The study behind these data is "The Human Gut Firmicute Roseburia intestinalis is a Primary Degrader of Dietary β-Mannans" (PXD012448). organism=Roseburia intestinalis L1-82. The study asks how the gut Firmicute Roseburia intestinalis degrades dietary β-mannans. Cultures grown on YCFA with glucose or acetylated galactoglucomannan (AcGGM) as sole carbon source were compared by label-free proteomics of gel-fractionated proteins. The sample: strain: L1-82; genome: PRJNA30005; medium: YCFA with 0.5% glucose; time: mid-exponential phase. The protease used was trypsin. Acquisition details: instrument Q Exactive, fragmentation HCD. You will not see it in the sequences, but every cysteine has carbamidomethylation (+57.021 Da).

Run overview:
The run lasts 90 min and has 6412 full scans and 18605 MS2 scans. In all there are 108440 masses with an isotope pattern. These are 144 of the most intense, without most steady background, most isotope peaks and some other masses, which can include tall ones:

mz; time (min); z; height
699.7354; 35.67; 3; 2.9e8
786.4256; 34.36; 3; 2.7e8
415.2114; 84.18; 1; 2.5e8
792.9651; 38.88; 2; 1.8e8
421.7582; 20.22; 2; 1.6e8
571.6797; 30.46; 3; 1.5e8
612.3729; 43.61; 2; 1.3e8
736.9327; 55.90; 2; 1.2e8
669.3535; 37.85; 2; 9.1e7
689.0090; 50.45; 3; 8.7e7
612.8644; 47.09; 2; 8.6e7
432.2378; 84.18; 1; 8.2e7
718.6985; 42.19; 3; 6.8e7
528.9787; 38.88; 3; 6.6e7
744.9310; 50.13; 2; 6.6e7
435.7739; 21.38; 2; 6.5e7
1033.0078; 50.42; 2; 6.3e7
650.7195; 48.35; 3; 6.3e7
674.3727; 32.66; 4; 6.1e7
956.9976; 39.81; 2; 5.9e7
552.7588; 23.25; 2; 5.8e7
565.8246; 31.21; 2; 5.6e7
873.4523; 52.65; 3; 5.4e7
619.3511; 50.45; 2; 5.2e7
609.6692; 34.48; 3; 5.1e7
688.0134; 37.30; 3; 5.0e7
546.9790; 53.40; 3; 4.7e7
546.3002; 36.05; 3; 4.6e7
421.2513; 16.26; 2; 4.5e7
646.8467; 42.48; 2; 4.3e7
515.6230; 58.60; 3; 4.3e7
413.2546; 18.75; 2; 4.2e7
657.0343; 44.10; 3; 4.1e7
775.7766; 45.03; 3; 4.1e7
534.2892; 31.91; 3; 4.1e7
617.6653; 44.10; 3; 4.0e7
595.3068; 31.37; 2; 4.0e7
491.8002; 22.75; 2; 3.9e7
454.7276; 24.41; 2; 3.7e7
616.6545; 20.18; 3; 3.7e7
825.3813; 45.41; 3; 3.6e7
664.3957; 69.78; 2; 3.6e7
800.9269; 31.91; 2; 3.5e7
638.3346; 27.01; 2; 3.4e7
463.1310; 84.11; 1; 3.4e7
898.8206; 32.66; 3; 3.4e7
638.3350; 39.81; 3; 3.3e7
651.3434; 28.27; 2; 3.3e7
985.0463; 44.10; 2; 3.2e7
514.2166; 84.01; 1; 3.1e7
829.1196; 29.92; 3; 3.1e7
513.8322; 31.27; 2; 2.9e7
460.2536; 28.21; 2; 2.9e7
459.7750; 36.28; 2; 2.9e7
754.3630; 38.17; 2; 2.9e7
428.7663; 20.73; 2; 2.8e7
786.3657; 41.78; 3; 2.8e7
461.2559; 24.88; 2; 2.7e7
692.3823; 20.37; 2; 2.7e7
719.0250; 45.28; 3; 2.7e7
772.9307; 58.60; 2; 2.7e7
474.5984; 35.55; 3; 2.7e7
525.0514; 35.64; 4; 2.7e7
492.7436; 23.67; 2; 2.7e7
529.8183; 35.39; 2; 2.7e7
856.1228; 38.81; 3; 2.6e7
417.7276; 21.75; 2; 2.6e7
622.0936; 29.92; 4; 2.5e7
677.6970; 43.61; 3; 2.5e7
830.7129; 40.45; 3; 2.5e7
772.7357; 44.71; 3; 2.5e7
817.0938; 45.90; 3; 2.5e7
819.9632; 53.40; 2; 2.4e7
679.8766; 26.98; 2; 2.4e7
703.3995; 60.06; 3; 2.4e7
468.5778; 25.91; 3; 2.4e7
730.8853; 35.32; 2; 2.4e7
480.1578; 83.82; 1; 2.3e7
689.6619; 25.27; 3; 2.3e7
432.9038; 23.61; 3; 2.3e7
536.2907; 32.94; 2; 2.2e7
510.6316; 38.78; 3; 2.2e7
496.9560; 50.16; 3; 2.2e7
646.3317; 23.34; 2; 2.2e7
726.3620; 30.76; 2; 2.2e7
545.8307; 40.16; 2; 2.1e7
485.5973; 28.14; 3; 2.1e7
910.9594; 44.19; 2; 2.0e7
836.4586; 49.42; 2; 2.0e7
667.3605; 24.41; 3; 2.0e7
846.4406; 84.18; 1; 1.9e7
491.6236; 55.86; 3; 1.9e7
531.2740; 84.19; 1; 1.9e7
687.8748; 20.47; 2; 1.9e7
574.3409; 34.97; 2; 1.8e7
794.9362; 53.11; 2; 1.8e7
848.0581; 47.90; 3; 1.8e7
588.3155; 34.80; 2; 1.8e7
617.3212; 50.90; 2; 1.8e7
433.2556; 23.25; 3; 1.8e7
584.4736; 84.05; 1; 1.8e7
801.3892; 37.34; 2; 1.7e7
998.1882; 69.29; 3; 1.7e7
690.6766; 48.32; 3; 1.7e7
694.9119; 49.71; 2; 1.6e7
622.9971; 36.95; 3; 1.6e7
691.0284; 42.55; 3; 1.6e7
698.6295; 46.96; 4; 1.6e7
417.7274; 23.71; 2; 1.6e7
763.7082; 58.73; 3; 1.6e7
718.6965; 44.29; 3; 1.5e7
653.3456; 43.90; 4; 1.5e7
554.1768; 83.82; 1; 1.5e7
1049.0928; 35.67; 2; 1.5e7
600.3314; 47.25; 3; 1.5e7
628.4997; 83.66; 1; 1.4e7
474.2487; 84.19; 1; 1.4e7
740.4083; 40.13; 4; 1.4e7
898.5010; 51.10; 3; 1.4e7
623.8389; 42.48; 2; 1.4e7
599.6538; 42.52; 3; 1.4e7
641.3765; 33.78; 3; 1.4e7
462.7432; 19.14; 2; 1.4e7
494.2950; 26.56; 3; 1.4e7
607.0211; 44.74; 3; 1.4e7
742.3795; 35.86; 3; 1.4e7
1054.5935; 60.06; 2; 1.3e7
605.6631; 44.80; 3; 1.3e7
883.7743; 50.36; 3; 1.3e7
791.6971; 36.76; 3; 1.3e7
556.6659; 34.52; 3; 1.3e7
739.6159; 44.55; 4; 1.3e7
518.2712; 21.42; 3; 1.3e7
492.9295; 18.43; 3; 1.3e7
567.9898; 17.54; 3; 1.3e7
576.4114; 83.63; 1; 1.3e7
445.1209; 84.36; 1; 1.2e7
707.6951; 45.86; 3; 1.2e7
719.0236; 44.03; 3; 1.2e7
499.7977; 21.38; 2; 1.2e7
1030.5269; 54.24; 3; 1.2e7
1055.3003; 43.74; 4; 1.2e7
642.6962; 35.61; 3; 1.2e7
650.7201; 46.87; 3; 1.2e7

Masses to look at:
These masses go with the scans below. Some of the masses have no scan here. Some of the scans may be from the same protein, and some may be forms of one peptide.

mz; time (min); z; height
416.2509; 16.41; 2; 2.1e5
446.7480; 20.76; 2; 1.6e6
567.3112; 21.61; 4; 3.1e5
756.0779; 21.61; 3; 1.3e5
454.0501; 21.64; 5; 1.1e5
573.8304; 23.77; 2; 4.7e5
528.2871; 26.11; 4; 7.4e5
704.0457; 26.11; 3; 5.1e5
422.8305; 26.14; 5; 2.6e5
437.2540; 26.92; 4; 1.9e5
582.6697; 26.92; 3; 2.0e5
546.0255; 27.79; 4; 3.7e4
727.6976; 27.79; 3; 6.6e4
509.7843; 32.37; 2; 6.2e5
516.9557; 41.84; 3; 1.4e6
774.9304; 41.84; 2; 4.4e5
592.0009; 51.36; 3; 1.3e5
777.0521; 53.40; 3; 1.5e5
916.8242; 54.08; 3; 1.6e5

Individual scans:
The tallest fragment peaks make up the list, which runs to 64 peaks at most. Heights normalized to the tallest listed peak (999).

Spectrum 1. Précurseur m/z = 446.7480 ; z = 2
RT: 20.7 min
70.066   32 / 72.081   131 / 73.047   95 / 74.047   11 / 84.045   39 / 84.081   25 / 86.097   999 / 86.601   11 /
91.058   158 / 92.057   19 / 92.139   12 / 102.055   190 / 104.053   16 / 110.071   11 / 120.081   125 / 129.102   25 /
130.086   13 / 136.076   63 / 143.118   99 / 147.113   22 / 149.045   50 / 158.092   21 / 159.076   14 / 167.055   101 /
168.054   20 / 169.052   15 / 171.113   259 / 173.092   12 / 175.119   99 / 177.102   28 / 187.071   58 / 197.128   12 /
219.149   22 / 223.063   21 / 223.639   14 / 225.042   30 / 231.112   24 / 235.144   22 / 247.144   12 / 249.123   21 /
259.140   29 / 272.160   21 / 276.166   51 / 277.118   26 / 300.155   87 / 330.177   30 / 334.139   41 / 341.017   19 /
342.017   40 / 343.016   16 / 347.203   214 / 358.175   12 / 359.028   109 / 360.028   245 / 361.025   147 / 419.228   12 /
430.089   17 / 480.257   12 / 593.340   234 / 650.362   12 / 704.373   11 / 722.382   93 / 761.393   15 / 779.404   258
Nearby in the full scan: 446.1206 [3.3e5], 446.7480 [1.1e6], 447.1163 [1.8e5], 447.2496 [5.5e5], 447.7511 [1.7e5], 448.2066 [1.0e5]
Ion assignments:
175.119 → y1 +R
276.166 → y2 +T
347.203 → y3 +A
223.639 → y4++ +V
593.340 → y5 +F
722.382 → y6 +E
779.404 → y7 +G
171.113 → b2 +LG
300.155 → b3 +E
158.092 → y1-NH3
259.140 → y2-NH3
330.177 → y3-NH3
704.373 → y6-H2O
761.393 → y7-H2O
143.118 → a2
272.160 → a3
159.076 → GE-CO internal
173.092 → AT internal
187.071 → GE internal
219.149 → FV-CO internal
247.144 → FV internal
249.123 → EF-CO internal
277.118 → EF internal
334.139 → GEF internal
419.228 → FVAT internal
72.081 → imm(V)
84.045 → imm(E-H2O)
86.097 → imm(L/I)
102.055 → imm(E)
120.081 → imm(F)
Candidate: LGEFVATR
Assignment confidence: very strong
Alternative assignments: n/a

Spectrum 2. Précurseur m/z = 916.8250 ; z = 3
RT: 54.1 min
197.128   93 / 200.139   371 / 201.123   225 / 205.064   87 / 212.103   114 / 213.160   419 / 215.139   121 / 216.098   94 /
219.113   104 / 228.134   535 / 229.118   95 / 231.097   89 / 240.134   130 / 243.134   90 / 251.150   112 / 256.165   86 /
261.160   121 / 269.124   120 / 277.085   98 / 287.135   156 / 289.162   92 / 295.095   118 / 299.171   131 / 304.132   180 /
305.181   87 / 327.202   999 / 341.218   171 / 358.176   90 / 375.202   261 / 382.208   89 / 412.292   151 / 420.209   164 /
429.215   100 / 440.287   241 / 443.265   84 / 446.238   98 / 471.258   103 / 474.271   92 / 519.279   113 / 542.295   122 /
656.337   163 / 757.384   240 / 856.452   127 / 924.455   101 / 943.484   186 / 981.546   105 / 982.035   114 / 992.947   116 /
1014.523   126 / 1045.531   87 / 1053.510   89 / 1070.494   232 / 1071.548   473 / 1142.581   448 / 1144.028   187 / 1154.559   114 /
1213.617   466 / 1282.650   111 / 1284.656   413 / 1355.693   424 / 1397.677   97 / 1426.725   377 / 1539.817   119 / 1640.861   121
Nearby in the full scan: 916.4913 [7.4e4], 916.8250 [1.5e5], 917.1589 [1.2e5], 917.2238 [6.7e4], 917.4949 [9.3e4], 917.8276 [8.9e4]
Ion assignments:
305.181 → y3 +ASK
420.209 → y4 +D
519.279 → y5 +V
656.337 → y6 +H
757.384 → y7 +T
856.452 → y8 +V
943.484 → y9 +S
1014.523 → y10 +A
1071.548 → y11 +G
1142.581 → y12 +A
1213.617 → y13 +A
1284.656 → y14 +A
1355.693 → y15 +A
1426.725 → y16 +A
1539.817 → y17 +L
1640.861 → y18 +T
1045.531 → y23++
213.160 → b2 +VL
327.202 → b3 +N
440.287 → b4 +L
412.292 → a4
197.128 → TL-H2O internal
200.139 → LN-CO internal
201.123 → VT internal
215.139 → TL internal
216.098 → TGG internal
219.113 → FA internal
228.134 → LN internal
256.165 → LAA internal
261.160 → LF internal
287.135 → TGGA internal
341.218 → LNL internal
375.202 → NLF internal
446.238 → NLFA internal
Candidate: VLNLFAYTGGATLAAAAAGASVTHVDASK via the M+1 peak
Assignment confidence: very strong
Alternative assignments: n/a

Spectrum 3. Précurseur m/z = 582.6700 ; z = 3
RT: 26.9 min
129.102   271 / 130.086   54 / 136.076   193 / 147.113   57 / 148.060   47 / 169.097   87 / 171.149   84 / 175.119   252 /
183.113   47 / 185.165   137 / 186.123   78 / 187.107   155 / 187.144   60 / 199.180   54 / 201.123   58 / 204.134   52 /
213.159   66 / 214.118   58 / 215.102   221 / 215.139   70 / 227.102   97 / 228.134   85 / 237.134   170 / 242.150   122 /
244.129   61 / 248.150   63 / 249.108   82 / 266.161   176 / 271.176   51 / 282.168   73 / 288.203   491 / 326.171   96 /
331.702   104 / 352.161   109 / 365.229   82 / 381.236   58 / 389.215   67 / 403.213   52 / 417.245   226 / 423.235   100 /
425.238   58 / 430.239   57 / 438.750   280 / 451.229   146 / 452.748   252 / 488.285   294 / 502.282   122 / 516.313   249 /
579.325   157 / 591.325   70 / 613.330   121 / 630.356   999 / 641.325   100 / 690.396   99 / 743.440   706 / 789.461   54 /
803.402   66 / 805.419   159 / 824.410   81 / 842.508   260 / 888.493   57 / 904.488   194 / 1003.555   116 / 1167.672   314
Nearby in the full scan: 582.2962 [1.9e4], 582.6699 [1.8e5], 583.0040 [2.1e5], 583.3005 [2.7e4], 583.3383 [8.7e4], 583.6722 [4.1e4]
Ion assignments:
175.119 → y1 +R
288.203 → y2 +I
417.245 → y3 +E
516.313 → y4 +V
630.356 → y5 +N
743.440 → y6 +I
842.508 → y7 +V
1167.672 → y10 +PEV
215.102 → b2 +VD
451.229 → b4 +VH
579.325 → b5 +K
805.419 → b7 +PE
403.213 → b7++
904.488 → b8 +V
452.748 → b8++
1003.555 → b9 +V
502.282 → b9++
271.176 → y2-NH3
613.330 → y5-NH3
187.107 → a2
423.235 → a4
185.165 → VI-CO internal
186.123 → NV-CO internal
213.159 → VI internal
214.118 → NV internal
227.102 → PE internal
228.134 → IN internal
237.134 → VH internal
266.161 → HK internal
326.171 → PEV internal
352.161 → DVH internal
365.229 → VHK internal
425.238 → PEVV internal
Candidate: VDVHKPEVVINVEIR
Assignment confidence: very strong
Alternative assignments: n/a

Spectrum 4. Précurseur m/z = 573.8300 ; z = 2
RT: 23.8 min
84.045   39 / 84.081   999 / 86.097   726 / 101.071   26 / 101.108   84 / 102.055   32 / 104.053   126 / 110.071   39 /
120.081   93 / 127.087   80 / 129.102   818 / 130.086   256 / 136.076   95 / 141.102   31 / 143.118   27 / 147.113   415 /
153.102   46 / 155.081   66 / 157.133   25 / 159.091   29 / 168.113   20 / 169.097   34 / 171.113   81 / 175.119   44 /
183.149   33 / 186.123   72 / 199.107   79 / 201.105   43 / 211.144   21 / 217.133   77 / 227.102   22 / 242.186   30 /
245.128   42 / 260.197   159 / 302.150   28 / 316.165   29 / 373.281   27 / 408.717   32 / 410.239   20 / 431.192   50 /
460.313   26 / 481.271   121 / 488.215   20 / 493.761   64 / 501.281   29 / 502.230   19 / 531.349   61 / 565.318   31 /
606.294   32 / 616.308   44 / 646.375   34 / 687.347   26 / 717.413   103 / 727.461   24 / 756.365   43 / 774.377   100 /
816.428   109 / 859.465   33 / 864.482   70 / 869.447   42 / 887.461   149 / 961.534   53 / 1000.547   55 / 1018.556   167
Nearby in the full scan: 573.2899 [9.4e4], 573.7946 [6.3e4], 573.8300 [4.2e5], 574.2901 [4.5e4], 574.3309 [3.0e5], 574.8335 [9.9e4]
Ion assignments:
147.113 → y1 +K
260.197 → y2 +L
373.281 → y3 +L
460.313 → y4 +S
531.349 → y5 +A
646.375 → y6 +D
717.413 → y7 +A
864.482 → y8 +F
961.534 → y9 +P
481.271 → y9++
1018.556 → y10 +G
186.123 → b2 +KG
501.281 → b5 +PFA
616.308 → b6 +D
687.347 → b7 +A
774.377 → b8 +S
887.461 → b9 +L
1000.547 → b10 +L
129.102 → y1-H2O
130.086 → y1-NH3
242.186 → y2-H2O
168.113 → b2-H2O
169.097 → b2-NH3
756.365 → b8-H2O
869.447 → b9-H2O
101.108 → a1
859.465 → a9
565.318 → p-NH3++
127.087 → GP-CO internal
155.081 → GP internal
217.133 → PF-CO internal
245.128 → PF internal
302.150 → GPF internal
316.165 → PFA internal
431.192 → PFAD internal
502.230 → PFADA internal
84.081 → imm(K-NH3)
86.097 → imm(L/I)
120.081 → imm(F)
Candidate: KGPFADASLLK
Assignment confidence: very strong
Alternative assignments: n/a

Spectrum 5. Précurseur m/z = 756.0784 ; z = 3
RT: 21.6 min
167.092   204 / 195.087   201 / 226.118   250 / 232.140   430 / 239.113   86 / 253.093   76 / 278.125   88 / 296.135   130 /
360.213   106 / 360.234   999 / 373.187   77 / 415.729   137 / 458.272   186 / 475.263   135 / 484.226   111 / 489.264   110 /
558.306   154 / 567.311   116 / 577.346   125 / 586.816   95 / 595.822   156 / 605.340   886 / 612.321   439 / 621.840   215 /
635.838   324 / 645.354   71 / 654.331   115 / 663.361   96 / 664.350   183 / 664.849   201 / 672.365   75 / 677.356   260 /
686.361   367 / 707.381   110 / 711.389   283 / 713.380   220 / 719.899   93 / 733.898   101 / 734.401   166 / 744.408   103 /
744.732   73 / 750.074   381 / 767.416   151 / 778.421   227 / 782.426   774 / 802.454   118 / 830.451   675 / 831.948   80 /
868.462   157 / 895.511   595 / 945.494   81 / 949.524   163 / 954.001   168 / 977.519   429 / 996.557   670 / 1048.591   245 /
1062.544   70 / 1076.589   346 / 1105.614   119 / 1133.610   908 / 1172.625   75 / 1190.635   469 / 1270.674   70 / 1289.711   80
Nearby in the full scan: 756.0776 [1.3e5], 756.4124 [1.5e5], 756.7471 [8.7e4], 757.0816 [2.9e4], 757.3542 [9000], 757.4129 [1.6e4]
Ion assignments:
360.234 → y3 +GRK
475.263 → y4 +D
612.321 → y5 +H
711.389 → y6 +V
782.426 → y7 +A
895.511 → y8 +I
996.557 → y9 +T
1190.635 → y11 +GH
595.822 → y11++
1289.711 → y12 +V
645.354 → y12++
458.272 → b4
605.340 → b5 +F
830.451 → b7 +PQ
415.729 → b7++
977.519 → b8 +F
489.264 → b8++
1076.589 → b9 +V
1133.610 → b10 +G
567.311 → b10++
1270.674 → b11 +H
635.838 → b11++
686.361 → b12++ +T
778.421 → b14++ +IA
954.001 → b17++ +VHD
1172.625 → y11-H2O
586.816 → y11-H2O++
558.306 → b10-H2O++
677.356 → b12-H2O++
733.898 → b13-H2O++
945.494 → b17-NH3++
577.346 → a5
802.454 → a7
949.524 → a8
1048.591 → a9
1105.614 → a10
750.074 → p-H2O+++
167.092 → GH-CO internal
195.087 → GH internal
226.118 → PQ internal
239.113 → HT internal
253.093 → HD internal
278.125 → GHT-H2O internal
296.135 → GHT internal
373.187 → FPQ internal
734.401 → b13-H2O++ isotope
Candidate: RSTIFPQFVGHTIAVHDGRK
Assignment confidence: very strong
Alternative assignments: n/a

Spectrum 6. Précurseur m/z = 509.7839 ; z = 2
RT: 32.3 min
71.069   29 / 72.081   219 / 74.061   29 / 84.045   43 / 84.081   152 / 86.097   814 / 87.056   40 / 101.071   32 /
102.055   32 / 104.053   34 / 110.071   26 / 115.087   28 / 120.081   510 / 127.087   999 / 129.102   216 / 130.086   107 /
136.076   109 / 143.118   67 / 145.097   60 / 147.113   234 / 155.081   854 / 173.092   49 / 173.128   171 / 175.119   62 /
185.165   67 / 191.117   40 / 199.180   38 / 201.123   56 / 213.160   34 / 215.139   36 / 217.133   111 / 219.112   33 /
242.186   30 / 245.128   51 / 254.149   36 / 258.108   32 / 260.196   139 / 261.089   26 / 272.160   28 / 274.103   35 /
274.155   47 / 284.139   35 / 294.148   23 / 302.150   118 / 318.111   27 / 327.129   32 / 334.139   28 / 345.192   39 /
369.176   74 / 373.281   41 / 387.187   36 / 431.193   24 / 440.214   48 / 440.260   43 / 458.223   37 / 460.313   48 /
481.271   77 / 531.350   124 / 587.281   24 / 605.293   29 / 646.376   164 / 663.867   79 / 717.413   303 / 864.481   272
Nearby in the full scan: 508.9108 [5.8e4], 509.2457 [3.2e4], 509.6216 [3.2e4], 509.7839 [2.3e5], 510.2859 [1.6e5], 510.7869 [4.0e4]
Compared with scan 4, this peptide measures about 128.09 Da lighter. Shared peaks include scan 4's y2, y3, y4, y5, y6, y7, y8 and y9++.
Ion assignments:
147.113 → y1 +K
260.196 → y2 +L
373.281 → y3 +L
460.313 → y4 +S
531.350 → y5 +A
646.376 → y6 +D
717.413 → y7 +A
864.481 → y8 +F
481.271 → y9++ +P
155.081 → b2 +GP
302.150 → b3 +F
129.102 → y1-H2O
130.086 → y1-NH3
242.186 → y2-H2O
284.139 → b3-H2O
127.087 → a2
274.155 → a3
173.128 → SL-CO internal
191.117 → FA-CO internal
201.123 → SL internal
217.133 → PF-CO internal
219.112 → FA internal
245.128 → PF internal
254.149 → ASL-H2O internal
258.108 → ADA internal
272.160 → ASL internal
274.103 → DAS internal
334.139 → FAD internal
387.187 → DASL internal
431.193 → PFAD internal
84.081 → imm(K-NH3)
86.097 → imm(L/I)
120.081 → imm(F)
Candidate: GPFADASLLK
Assignment confidence: very strong
Alternative assignments: n/a

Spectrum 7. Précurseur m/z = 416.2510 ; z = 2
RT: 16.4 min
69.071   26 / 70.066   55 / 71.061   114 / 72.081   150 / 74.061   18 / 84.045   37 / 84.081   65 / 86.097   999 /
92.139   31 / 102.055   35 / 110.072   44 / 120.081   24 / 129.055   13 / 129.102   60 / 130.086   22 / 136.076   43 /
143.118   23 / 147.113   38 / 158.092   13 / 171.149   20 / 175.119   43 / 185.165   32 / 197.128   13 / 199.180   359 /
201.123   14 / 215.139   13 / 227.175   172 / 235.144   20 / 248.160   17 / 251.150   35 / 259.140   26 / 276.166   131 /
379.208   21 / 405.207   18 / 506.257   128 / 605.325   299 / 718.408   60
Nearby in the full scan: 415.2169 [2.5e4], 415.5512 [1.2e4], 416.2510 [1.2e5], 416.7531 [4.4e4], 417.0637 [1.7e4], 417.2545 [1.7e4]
Ion assignments:
175.119 → y1 +R
276.166 → y2 +T
405.207 → y3 +E
506.257 → y4 +T
605.325 → y5 +V
718.408 → y6 +L
227.175 → b2 +IL
158.092 → y1-NH3
259.140 → y2-NH3
199.180 → a2
201.123 → VT internal
72.081 → imm(V)
74.061 → imm(T)
84.045 → imm(E-H2O)
86.097 → imm(L/I)
102.055 → imm(E)
Candidate: ILVTETR
Assignment confidence: very strong
Alternative assignments: n/a

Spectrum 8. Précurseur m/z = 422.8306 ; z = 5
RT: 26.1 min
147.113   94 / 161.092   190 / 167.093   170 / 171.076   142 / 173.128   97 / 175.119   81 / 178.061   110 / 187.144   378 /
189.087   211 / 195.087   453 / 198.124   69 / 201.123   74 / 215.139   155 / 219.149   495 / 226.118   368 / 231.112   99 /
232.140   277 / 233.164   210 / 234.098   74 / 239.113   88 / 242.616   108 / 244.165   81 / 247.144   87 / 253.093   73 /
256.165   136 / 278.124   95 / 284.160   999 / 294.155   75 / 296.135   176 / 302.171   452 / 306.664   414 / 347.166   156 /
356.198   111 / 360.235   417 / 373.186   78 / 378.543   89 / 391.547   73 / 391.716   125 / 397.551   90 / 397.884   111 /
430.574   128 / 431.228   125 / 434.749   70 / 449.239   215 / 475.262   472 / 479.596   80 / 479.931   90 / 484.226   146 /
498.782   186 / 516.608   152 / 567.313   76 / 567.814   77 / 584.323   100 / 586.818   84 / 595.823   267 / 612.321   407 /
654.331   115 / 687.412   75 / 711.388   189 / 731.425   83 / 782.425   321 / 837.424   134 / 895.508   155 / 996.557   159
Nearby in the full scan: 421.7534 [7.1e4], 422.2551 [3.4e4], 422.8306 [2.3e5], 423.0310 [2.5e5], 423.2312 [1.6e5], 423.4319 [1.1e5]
Relative to scan 5, the neutral mass is about 156.10 Da lighter. Shared peaks include scan 5's y3, y4, y5, y6, y7, y8, y9 and y11++. Moved by the same mass, divided by the ion's charge: scan 5's b4 to 302.171 (b3 here), b5 to 449.239 (b4 here), y12++ to 567.313 (y10++ here).
Ion assignments:
147.113 → y1 +K
360.235 → y3 +GR
475.262 → y4 +D
612.321 → y5 +H
306.664 → y5++
711.388 → y6 +V
356.198 → y6++
782.425 → y7 +A
391.716 → y7++
895.508 → y8 +I
996.557 → y9 +T
498.782 → y9++
567.313 → y10++ +H
378.543 → y10+++
595.823 → y11++ +G
397.551 → y11+++
430.574 → y12+++ +V
479.596 → y13+++ +F
189.087 → b2 +ST
302.171 → b3 +I
449.239 → b4 +F
586.818 → y11-H2O++
171.076 → b2-H2O
284.160 → b3-H2O
431.228 → b4-H2O
161.092 → a2
167.093 → GH-CO internal
187.144 → TI-CO internal
195.087 → GH internal
198.124 → PQ-CO internal
215.139 → TI internal
219.149 → FV-CO internal
226.118 → PQ internal
239.113 → HT internal
247.144 → FV internal
253.093 → HD internal
278.124 → GHT-H2O internal
294.155 → VGH internal
296.135 → GHT internal
373.186 → FPQ internal
397.884 → y11+++ isotope
479.931 → y13+++ isotope
567.814 → y10++ isotope
Candidate: STIFPQFVGHTIAVHDGRK
Assignment confidence: very strong
Alternative assignments: n/a

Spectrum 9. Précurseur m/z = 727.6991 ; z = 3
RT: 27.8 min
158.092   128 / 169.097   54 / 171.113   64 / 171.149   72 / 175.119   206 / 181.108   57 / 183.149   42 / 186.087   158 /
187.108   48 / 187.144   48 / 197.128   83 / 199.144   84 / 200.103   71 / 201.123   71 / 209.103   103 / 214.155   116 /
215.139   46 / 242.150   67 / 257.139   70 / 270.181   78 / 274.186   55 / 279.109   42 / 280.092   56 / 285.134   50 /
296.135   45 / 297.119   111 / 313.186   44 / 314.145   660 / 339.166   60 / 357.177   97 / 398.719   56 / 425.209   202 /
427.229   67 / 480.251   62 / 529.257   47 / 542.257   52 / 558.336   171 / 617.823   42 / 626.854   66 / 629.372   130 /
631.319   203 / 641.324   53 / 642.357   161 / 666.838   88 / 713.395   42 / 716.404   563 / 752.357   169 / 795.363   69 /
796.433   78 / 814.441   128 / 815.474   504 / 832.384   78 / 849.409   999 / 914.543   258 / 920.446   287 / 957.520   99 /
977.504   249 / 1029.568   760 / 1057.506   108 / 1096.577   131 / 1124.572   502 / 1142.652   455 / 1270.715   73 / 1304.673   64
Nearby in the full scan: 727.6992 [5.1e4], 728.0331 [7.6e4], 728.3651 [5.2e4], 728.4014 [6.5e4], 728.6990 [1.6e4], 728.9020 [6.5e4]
Ion assignments:
175.119 → y1 +R
752.357 → y6
849.409 → y7 +P
425.209 → y7++
920.446 → y8 +A
1057.506 → y9 +H
529.257 → y9++
642.357 → b6
713.395 → b7 +A
814.441 → b8 +T
977.504 → b9 +Y
1124.572 → b10 +F
631.319 → b11++ +H
666.838 → b12++ +A
158.092 → y1-NH3
832.384 → y7-NH3
796.433 → b8-H2O
398.719 → b8-H2O++
480.251 → b9-H2O++
1096.577 → a10
Candidate: RGVTIDATYFHAPPYTSER
Assignment confidence: very strong
Alternative assignments: n/a
Further peaks fit a co-eluting peptide: NAQIDVVSAGQVVR [z=2] - b2 186.087, y2 274.186, b3 314.145, b4 427.229, b5 542.257, y5 558.336, y6 629.372, b6 641.324, y7 716.404, y8 815.474, y9 914.543, y10 1029.568, y11 1142.652, y12 1270.715

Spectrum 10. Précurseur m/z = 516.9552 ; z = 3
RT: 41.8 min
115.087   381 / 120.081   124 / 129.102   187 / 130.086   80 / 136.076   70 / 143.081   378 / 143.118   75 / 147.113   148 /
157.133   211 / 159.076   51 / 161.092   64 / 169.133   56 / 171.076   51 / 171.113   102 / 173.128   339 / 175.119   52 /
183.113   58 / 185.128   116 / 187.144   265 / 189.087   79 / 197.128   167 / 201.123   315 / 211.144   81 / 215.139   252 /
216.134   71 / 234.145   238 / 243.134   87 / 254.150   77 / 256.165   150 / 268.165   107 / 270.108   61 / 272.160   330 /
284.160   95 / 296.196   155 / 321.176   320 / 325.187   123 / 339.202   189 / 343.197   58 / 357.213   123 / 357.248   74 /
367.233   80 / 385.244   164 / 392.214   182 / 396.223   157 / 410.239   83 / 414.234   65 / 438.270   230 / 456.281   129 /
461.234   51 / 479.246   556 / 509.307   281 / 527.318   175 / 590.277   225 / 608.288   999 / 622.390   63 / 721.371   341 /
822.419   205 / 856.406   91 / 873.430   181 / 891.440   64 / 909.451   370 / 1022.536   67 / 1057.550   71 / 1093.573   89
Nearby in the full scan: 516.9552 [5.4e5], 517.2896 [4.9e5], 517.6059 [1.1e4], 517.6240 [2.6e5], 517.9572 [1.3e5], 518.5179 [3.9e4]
Ion assignments:
147.113 → y1 +K
234.145 → y2 +S
321.176 → y3 +S
161.092 → y3++
392.214 → y4 +A
479.246 → y5 +S
608.288 → y6 +E
721.371 → y7 +I
822.419 → y8 +T
909.451 → y9 +S
1022.536 → y10 +I
1093.573 → y11 +A
143.081 → b2 +AA
256.165 → b3 +L
357.213 → b4 +T
456.281 → b5 +V
527.318 → b6 +A
129.102 → y1-H2O
130.086 → y1-NH3
216.134 → y2-H2O
461.234 → y5-H2O
590.277 → y6-H2O
891.440 → y9-H2O
339.202 → b4-H2O
438.270 → b5-H2O
509.307 → b6-H2O
622.390 → b7-H2O
115.087 → a2
143.118 → VA-CO internal
157.133 → AL-CO internal
159.076 → SA internal
171.076 → ST-H2O internal
171.113 → VA internal
173.128 → TV-CO internal
183.113 → TV-H2O internal
185.128 → AL internal
187.144 → LT-CO internal
189.087 → ST internal
197.128 → LT-H2O internal
201.123 → TV internal
215.139 → LT internal
243.134 → IE internal
254.150 → TVA-H2O internal
272.160 → TVA internal
385.244 → ALTV internal
Candidate: AALTVAISTIESASSK
Assignment confidence: very strong
Alternative assignments: n/a

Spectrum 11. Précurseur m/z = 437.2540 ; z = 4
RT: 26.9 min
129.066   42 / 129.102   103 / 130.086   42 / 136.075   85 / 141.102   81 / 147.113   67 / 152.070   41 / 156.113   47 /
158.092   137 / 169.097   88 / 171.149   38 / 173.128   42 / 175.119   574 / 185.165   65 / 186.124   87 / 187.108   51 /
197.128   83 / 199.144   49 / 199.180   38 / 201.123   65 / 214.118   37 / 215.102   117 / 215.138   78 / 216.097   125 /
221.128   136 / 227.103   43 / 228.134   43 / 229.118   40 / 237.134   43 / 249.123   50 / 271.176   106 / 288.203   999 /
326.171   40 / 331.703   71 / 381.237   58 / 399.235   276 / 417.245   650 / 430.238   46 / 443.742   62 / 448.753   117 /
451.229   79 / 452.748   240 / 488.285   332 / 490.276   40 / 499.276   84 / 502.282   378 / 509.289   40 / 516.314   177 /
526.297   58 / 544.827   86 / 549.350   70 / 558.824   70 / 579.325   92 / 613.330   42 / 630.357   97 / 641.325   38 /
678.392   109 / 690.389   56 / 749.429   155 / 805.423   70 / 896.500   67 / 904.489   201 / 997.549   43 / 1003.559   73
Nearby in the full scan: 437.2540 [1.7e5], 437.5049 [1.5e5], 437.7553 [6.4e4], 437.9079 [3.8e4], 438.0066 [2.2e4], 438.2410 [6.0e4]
Same neutral mass as scan 3, in a different charge state and at about the same time. Shared peaks include that scan's b8++, b9, b9++, y1, y2, y3, y4 and y5.
Ion assignments:
175.119 → y1 +R
288.203 → y2 +I
417.245 → y3 +E
516.314 → y4 +V
630.357 → y5 +N
215.102 → b2 +VD
451.229 → b4 +VH
579.325 → b5 +K
805.423 → b7 +PE
904.489 → b8 +V
452.748 → b8++
1003.559 → b9 +V
502.282 → b9++
558.824 → b10++ +I
158.092 → y1-NH3
271.176 → y2-NH3
399.235 → y3-H2O
613.330 → y5-NH3
443.742 → b8-H2O++
187.108 → a2
171.149 → VV-CO internal
186.124 → NV-CO internal
199.144 → VV internal
201.123 → EV-CO internal
214.118 → NV internal
227.103 → PE internal
228.134 → IN internal
229.118 → EV internal
237.134 → VH internal
326.171 → PEV internal
Candidate: VDVHKPEVVINVEIR
Assignment confidence: very strong
Alternative assignments: n/a
Further peaks fit a co-eluting peptide: TNVTFAEFVKR [z=3] - b2 216.097, y4 549.350, y5 678.392, y6 749.429, y7 896.500, y8 997.549

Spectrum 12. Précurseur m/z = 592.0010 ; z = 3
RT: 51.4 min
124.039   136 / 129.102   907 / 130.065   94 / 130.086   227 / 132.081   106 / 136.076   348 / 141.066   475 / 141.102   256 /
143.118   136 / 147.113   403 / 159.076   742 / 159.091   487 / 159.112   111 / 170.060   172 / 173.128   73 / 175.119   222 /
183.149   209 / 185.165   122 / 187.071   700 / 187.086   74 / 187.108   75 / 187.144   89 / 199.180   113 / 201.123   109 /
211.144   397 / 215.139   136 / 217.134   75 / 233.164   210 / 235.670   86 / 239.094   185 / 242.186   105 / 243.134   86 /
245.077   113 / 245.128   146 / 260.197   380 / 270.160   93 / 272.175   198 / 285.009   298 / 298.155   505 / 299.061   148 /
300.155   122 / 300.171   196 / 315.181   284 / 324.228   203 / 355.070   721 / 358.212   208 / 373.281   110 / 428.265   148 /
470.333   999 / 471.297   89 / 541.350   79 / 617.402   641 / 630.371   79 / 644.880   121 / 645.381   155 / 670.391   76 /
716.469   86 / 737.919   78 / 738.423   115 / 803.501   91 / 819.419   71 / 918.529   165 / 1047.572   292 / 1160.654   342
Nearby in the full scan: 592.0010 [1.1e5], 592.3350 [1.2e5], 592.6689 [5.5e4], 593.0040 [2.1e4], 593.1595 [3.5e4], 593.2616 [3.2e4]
Ion assignments:
147.113 → y1 +K
260.197 → y2 +I
373.281 → y3 +L
187.144 → y3++
470.333 → y4 +P
235.670 → y4++
617.402 → y5 +F
716.469 → y6 +V
803.501 → y7 +S
918.529 → y8 +D
1047.572 → y9 +E
1160.654 → y10 +I
644.880 → y11++ +K
737.919 → y12++ +W
187.071 → b2 +GE
300.155 → b3 +I
129.102 → y1-H2O
130.086 → y1-NH3
242.186 → y2-H2O
159.076 → a2
159.112 → SV-CO internal
183.149 → PL-CO internal
187.108 → SV internal
211.144 → PL internal
215.139 → EI-CO internal
217.134 → FP-CO internal
243.134 → EI internal
245.077 → ED internal
245.128 → FP internal
272.175 → IW-CO internal
300.171 → IW internal
315.181 → WK internal
324.228 → PLI internal
358.212 → FPL internal
428.265 → IWK internal
471.297 → FPLI internal
541.350 → IWKI internal
159.091 → imm(W)
645.381 → y11++ isotope
738.423 → y12++ isotope
Candidate: GEIWKIEDSVFPLIK
Assignment confidence: very strong
Alternative assignments: n/a

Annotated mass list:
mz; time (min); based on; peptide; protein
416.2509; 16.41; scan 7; ILVTETR; rpsT
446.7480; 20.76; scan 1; LGEFVATR; rpsS
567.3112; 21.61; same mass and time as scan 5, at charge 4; RSTIFPQFVGHTIAVHDGRK; rpsS
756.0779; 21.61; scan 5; RSTIFPQFVGHTIAVHDGRK; rpsS
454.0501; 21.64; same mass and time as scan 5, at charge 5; RSTIFPQFVGHTIAVHDGRK; rpsS
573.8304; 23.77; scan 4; KGPFADASLLK; rpsS
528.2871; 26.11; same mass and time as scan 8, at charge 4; STIFPQFVGHTIAVHDGRK; rpsS
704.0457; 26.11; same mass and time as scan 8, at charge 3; STIFPQFVGHTIAVHDGRK; rpsS
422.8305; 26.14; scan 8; STIFPQFVGHTIAVHDGRK; rpsS
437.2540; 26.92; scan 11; VDVHKPEVVINVEIR; thiI
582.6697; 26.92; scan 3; VDVHKPEVVINVEIR; thiI
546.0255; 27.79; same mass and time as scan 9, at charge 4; RGVTIDATYFHAPPYTSER; thiI
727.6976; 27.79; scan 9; RGVTIDATYFHAPPYTSER; thiI
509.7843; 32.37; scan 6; GPFADASLLK; rpsS
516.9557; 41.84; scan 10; AALTVAISTIESASSK; rpsT
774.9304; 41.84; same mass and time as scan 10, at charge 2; AALTVAISTIESASSK; rpsT
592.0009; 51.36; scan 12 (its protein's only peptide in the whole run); GEIWKIEDSVFPLIK; rlmK (rests on one peptide)
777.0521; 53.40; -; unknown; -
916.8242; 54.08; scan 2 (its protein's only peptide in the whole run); VLNLFAYTGGATLAAAAAGASVTHVDASK via the M+1 peak; rlmK (rests on one peptide)

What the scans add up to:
- Scans 1, 4, 5, 6 and 8: 5 peptides of Small ribosomal subunit protein uS19 (rpsS, C7GD01). These scans cover residues 7-17, 37-56 and 71-78 of its 93 residues.
- Scans 2 and 12: 2 peptides of Ribosomal RNA large subunit methyltransferase K (rlmK, C7GD09). These scans cover residues 118-146 and 203-217 of its 286 residues.
- Scans 3, 9 and 11: 2 peptides of Probable tRNA sulfurtransferase (thiI, C7GD47). These scans cover residues 144-158 and 202-220 of its 393 residues.
- Scans 7 and 10: 2 peptides of Small ribosomal subunit protein bS20 (rpsT, C7GEH0). These scans cover residues 23-29 and 61-76 of its 99 residues.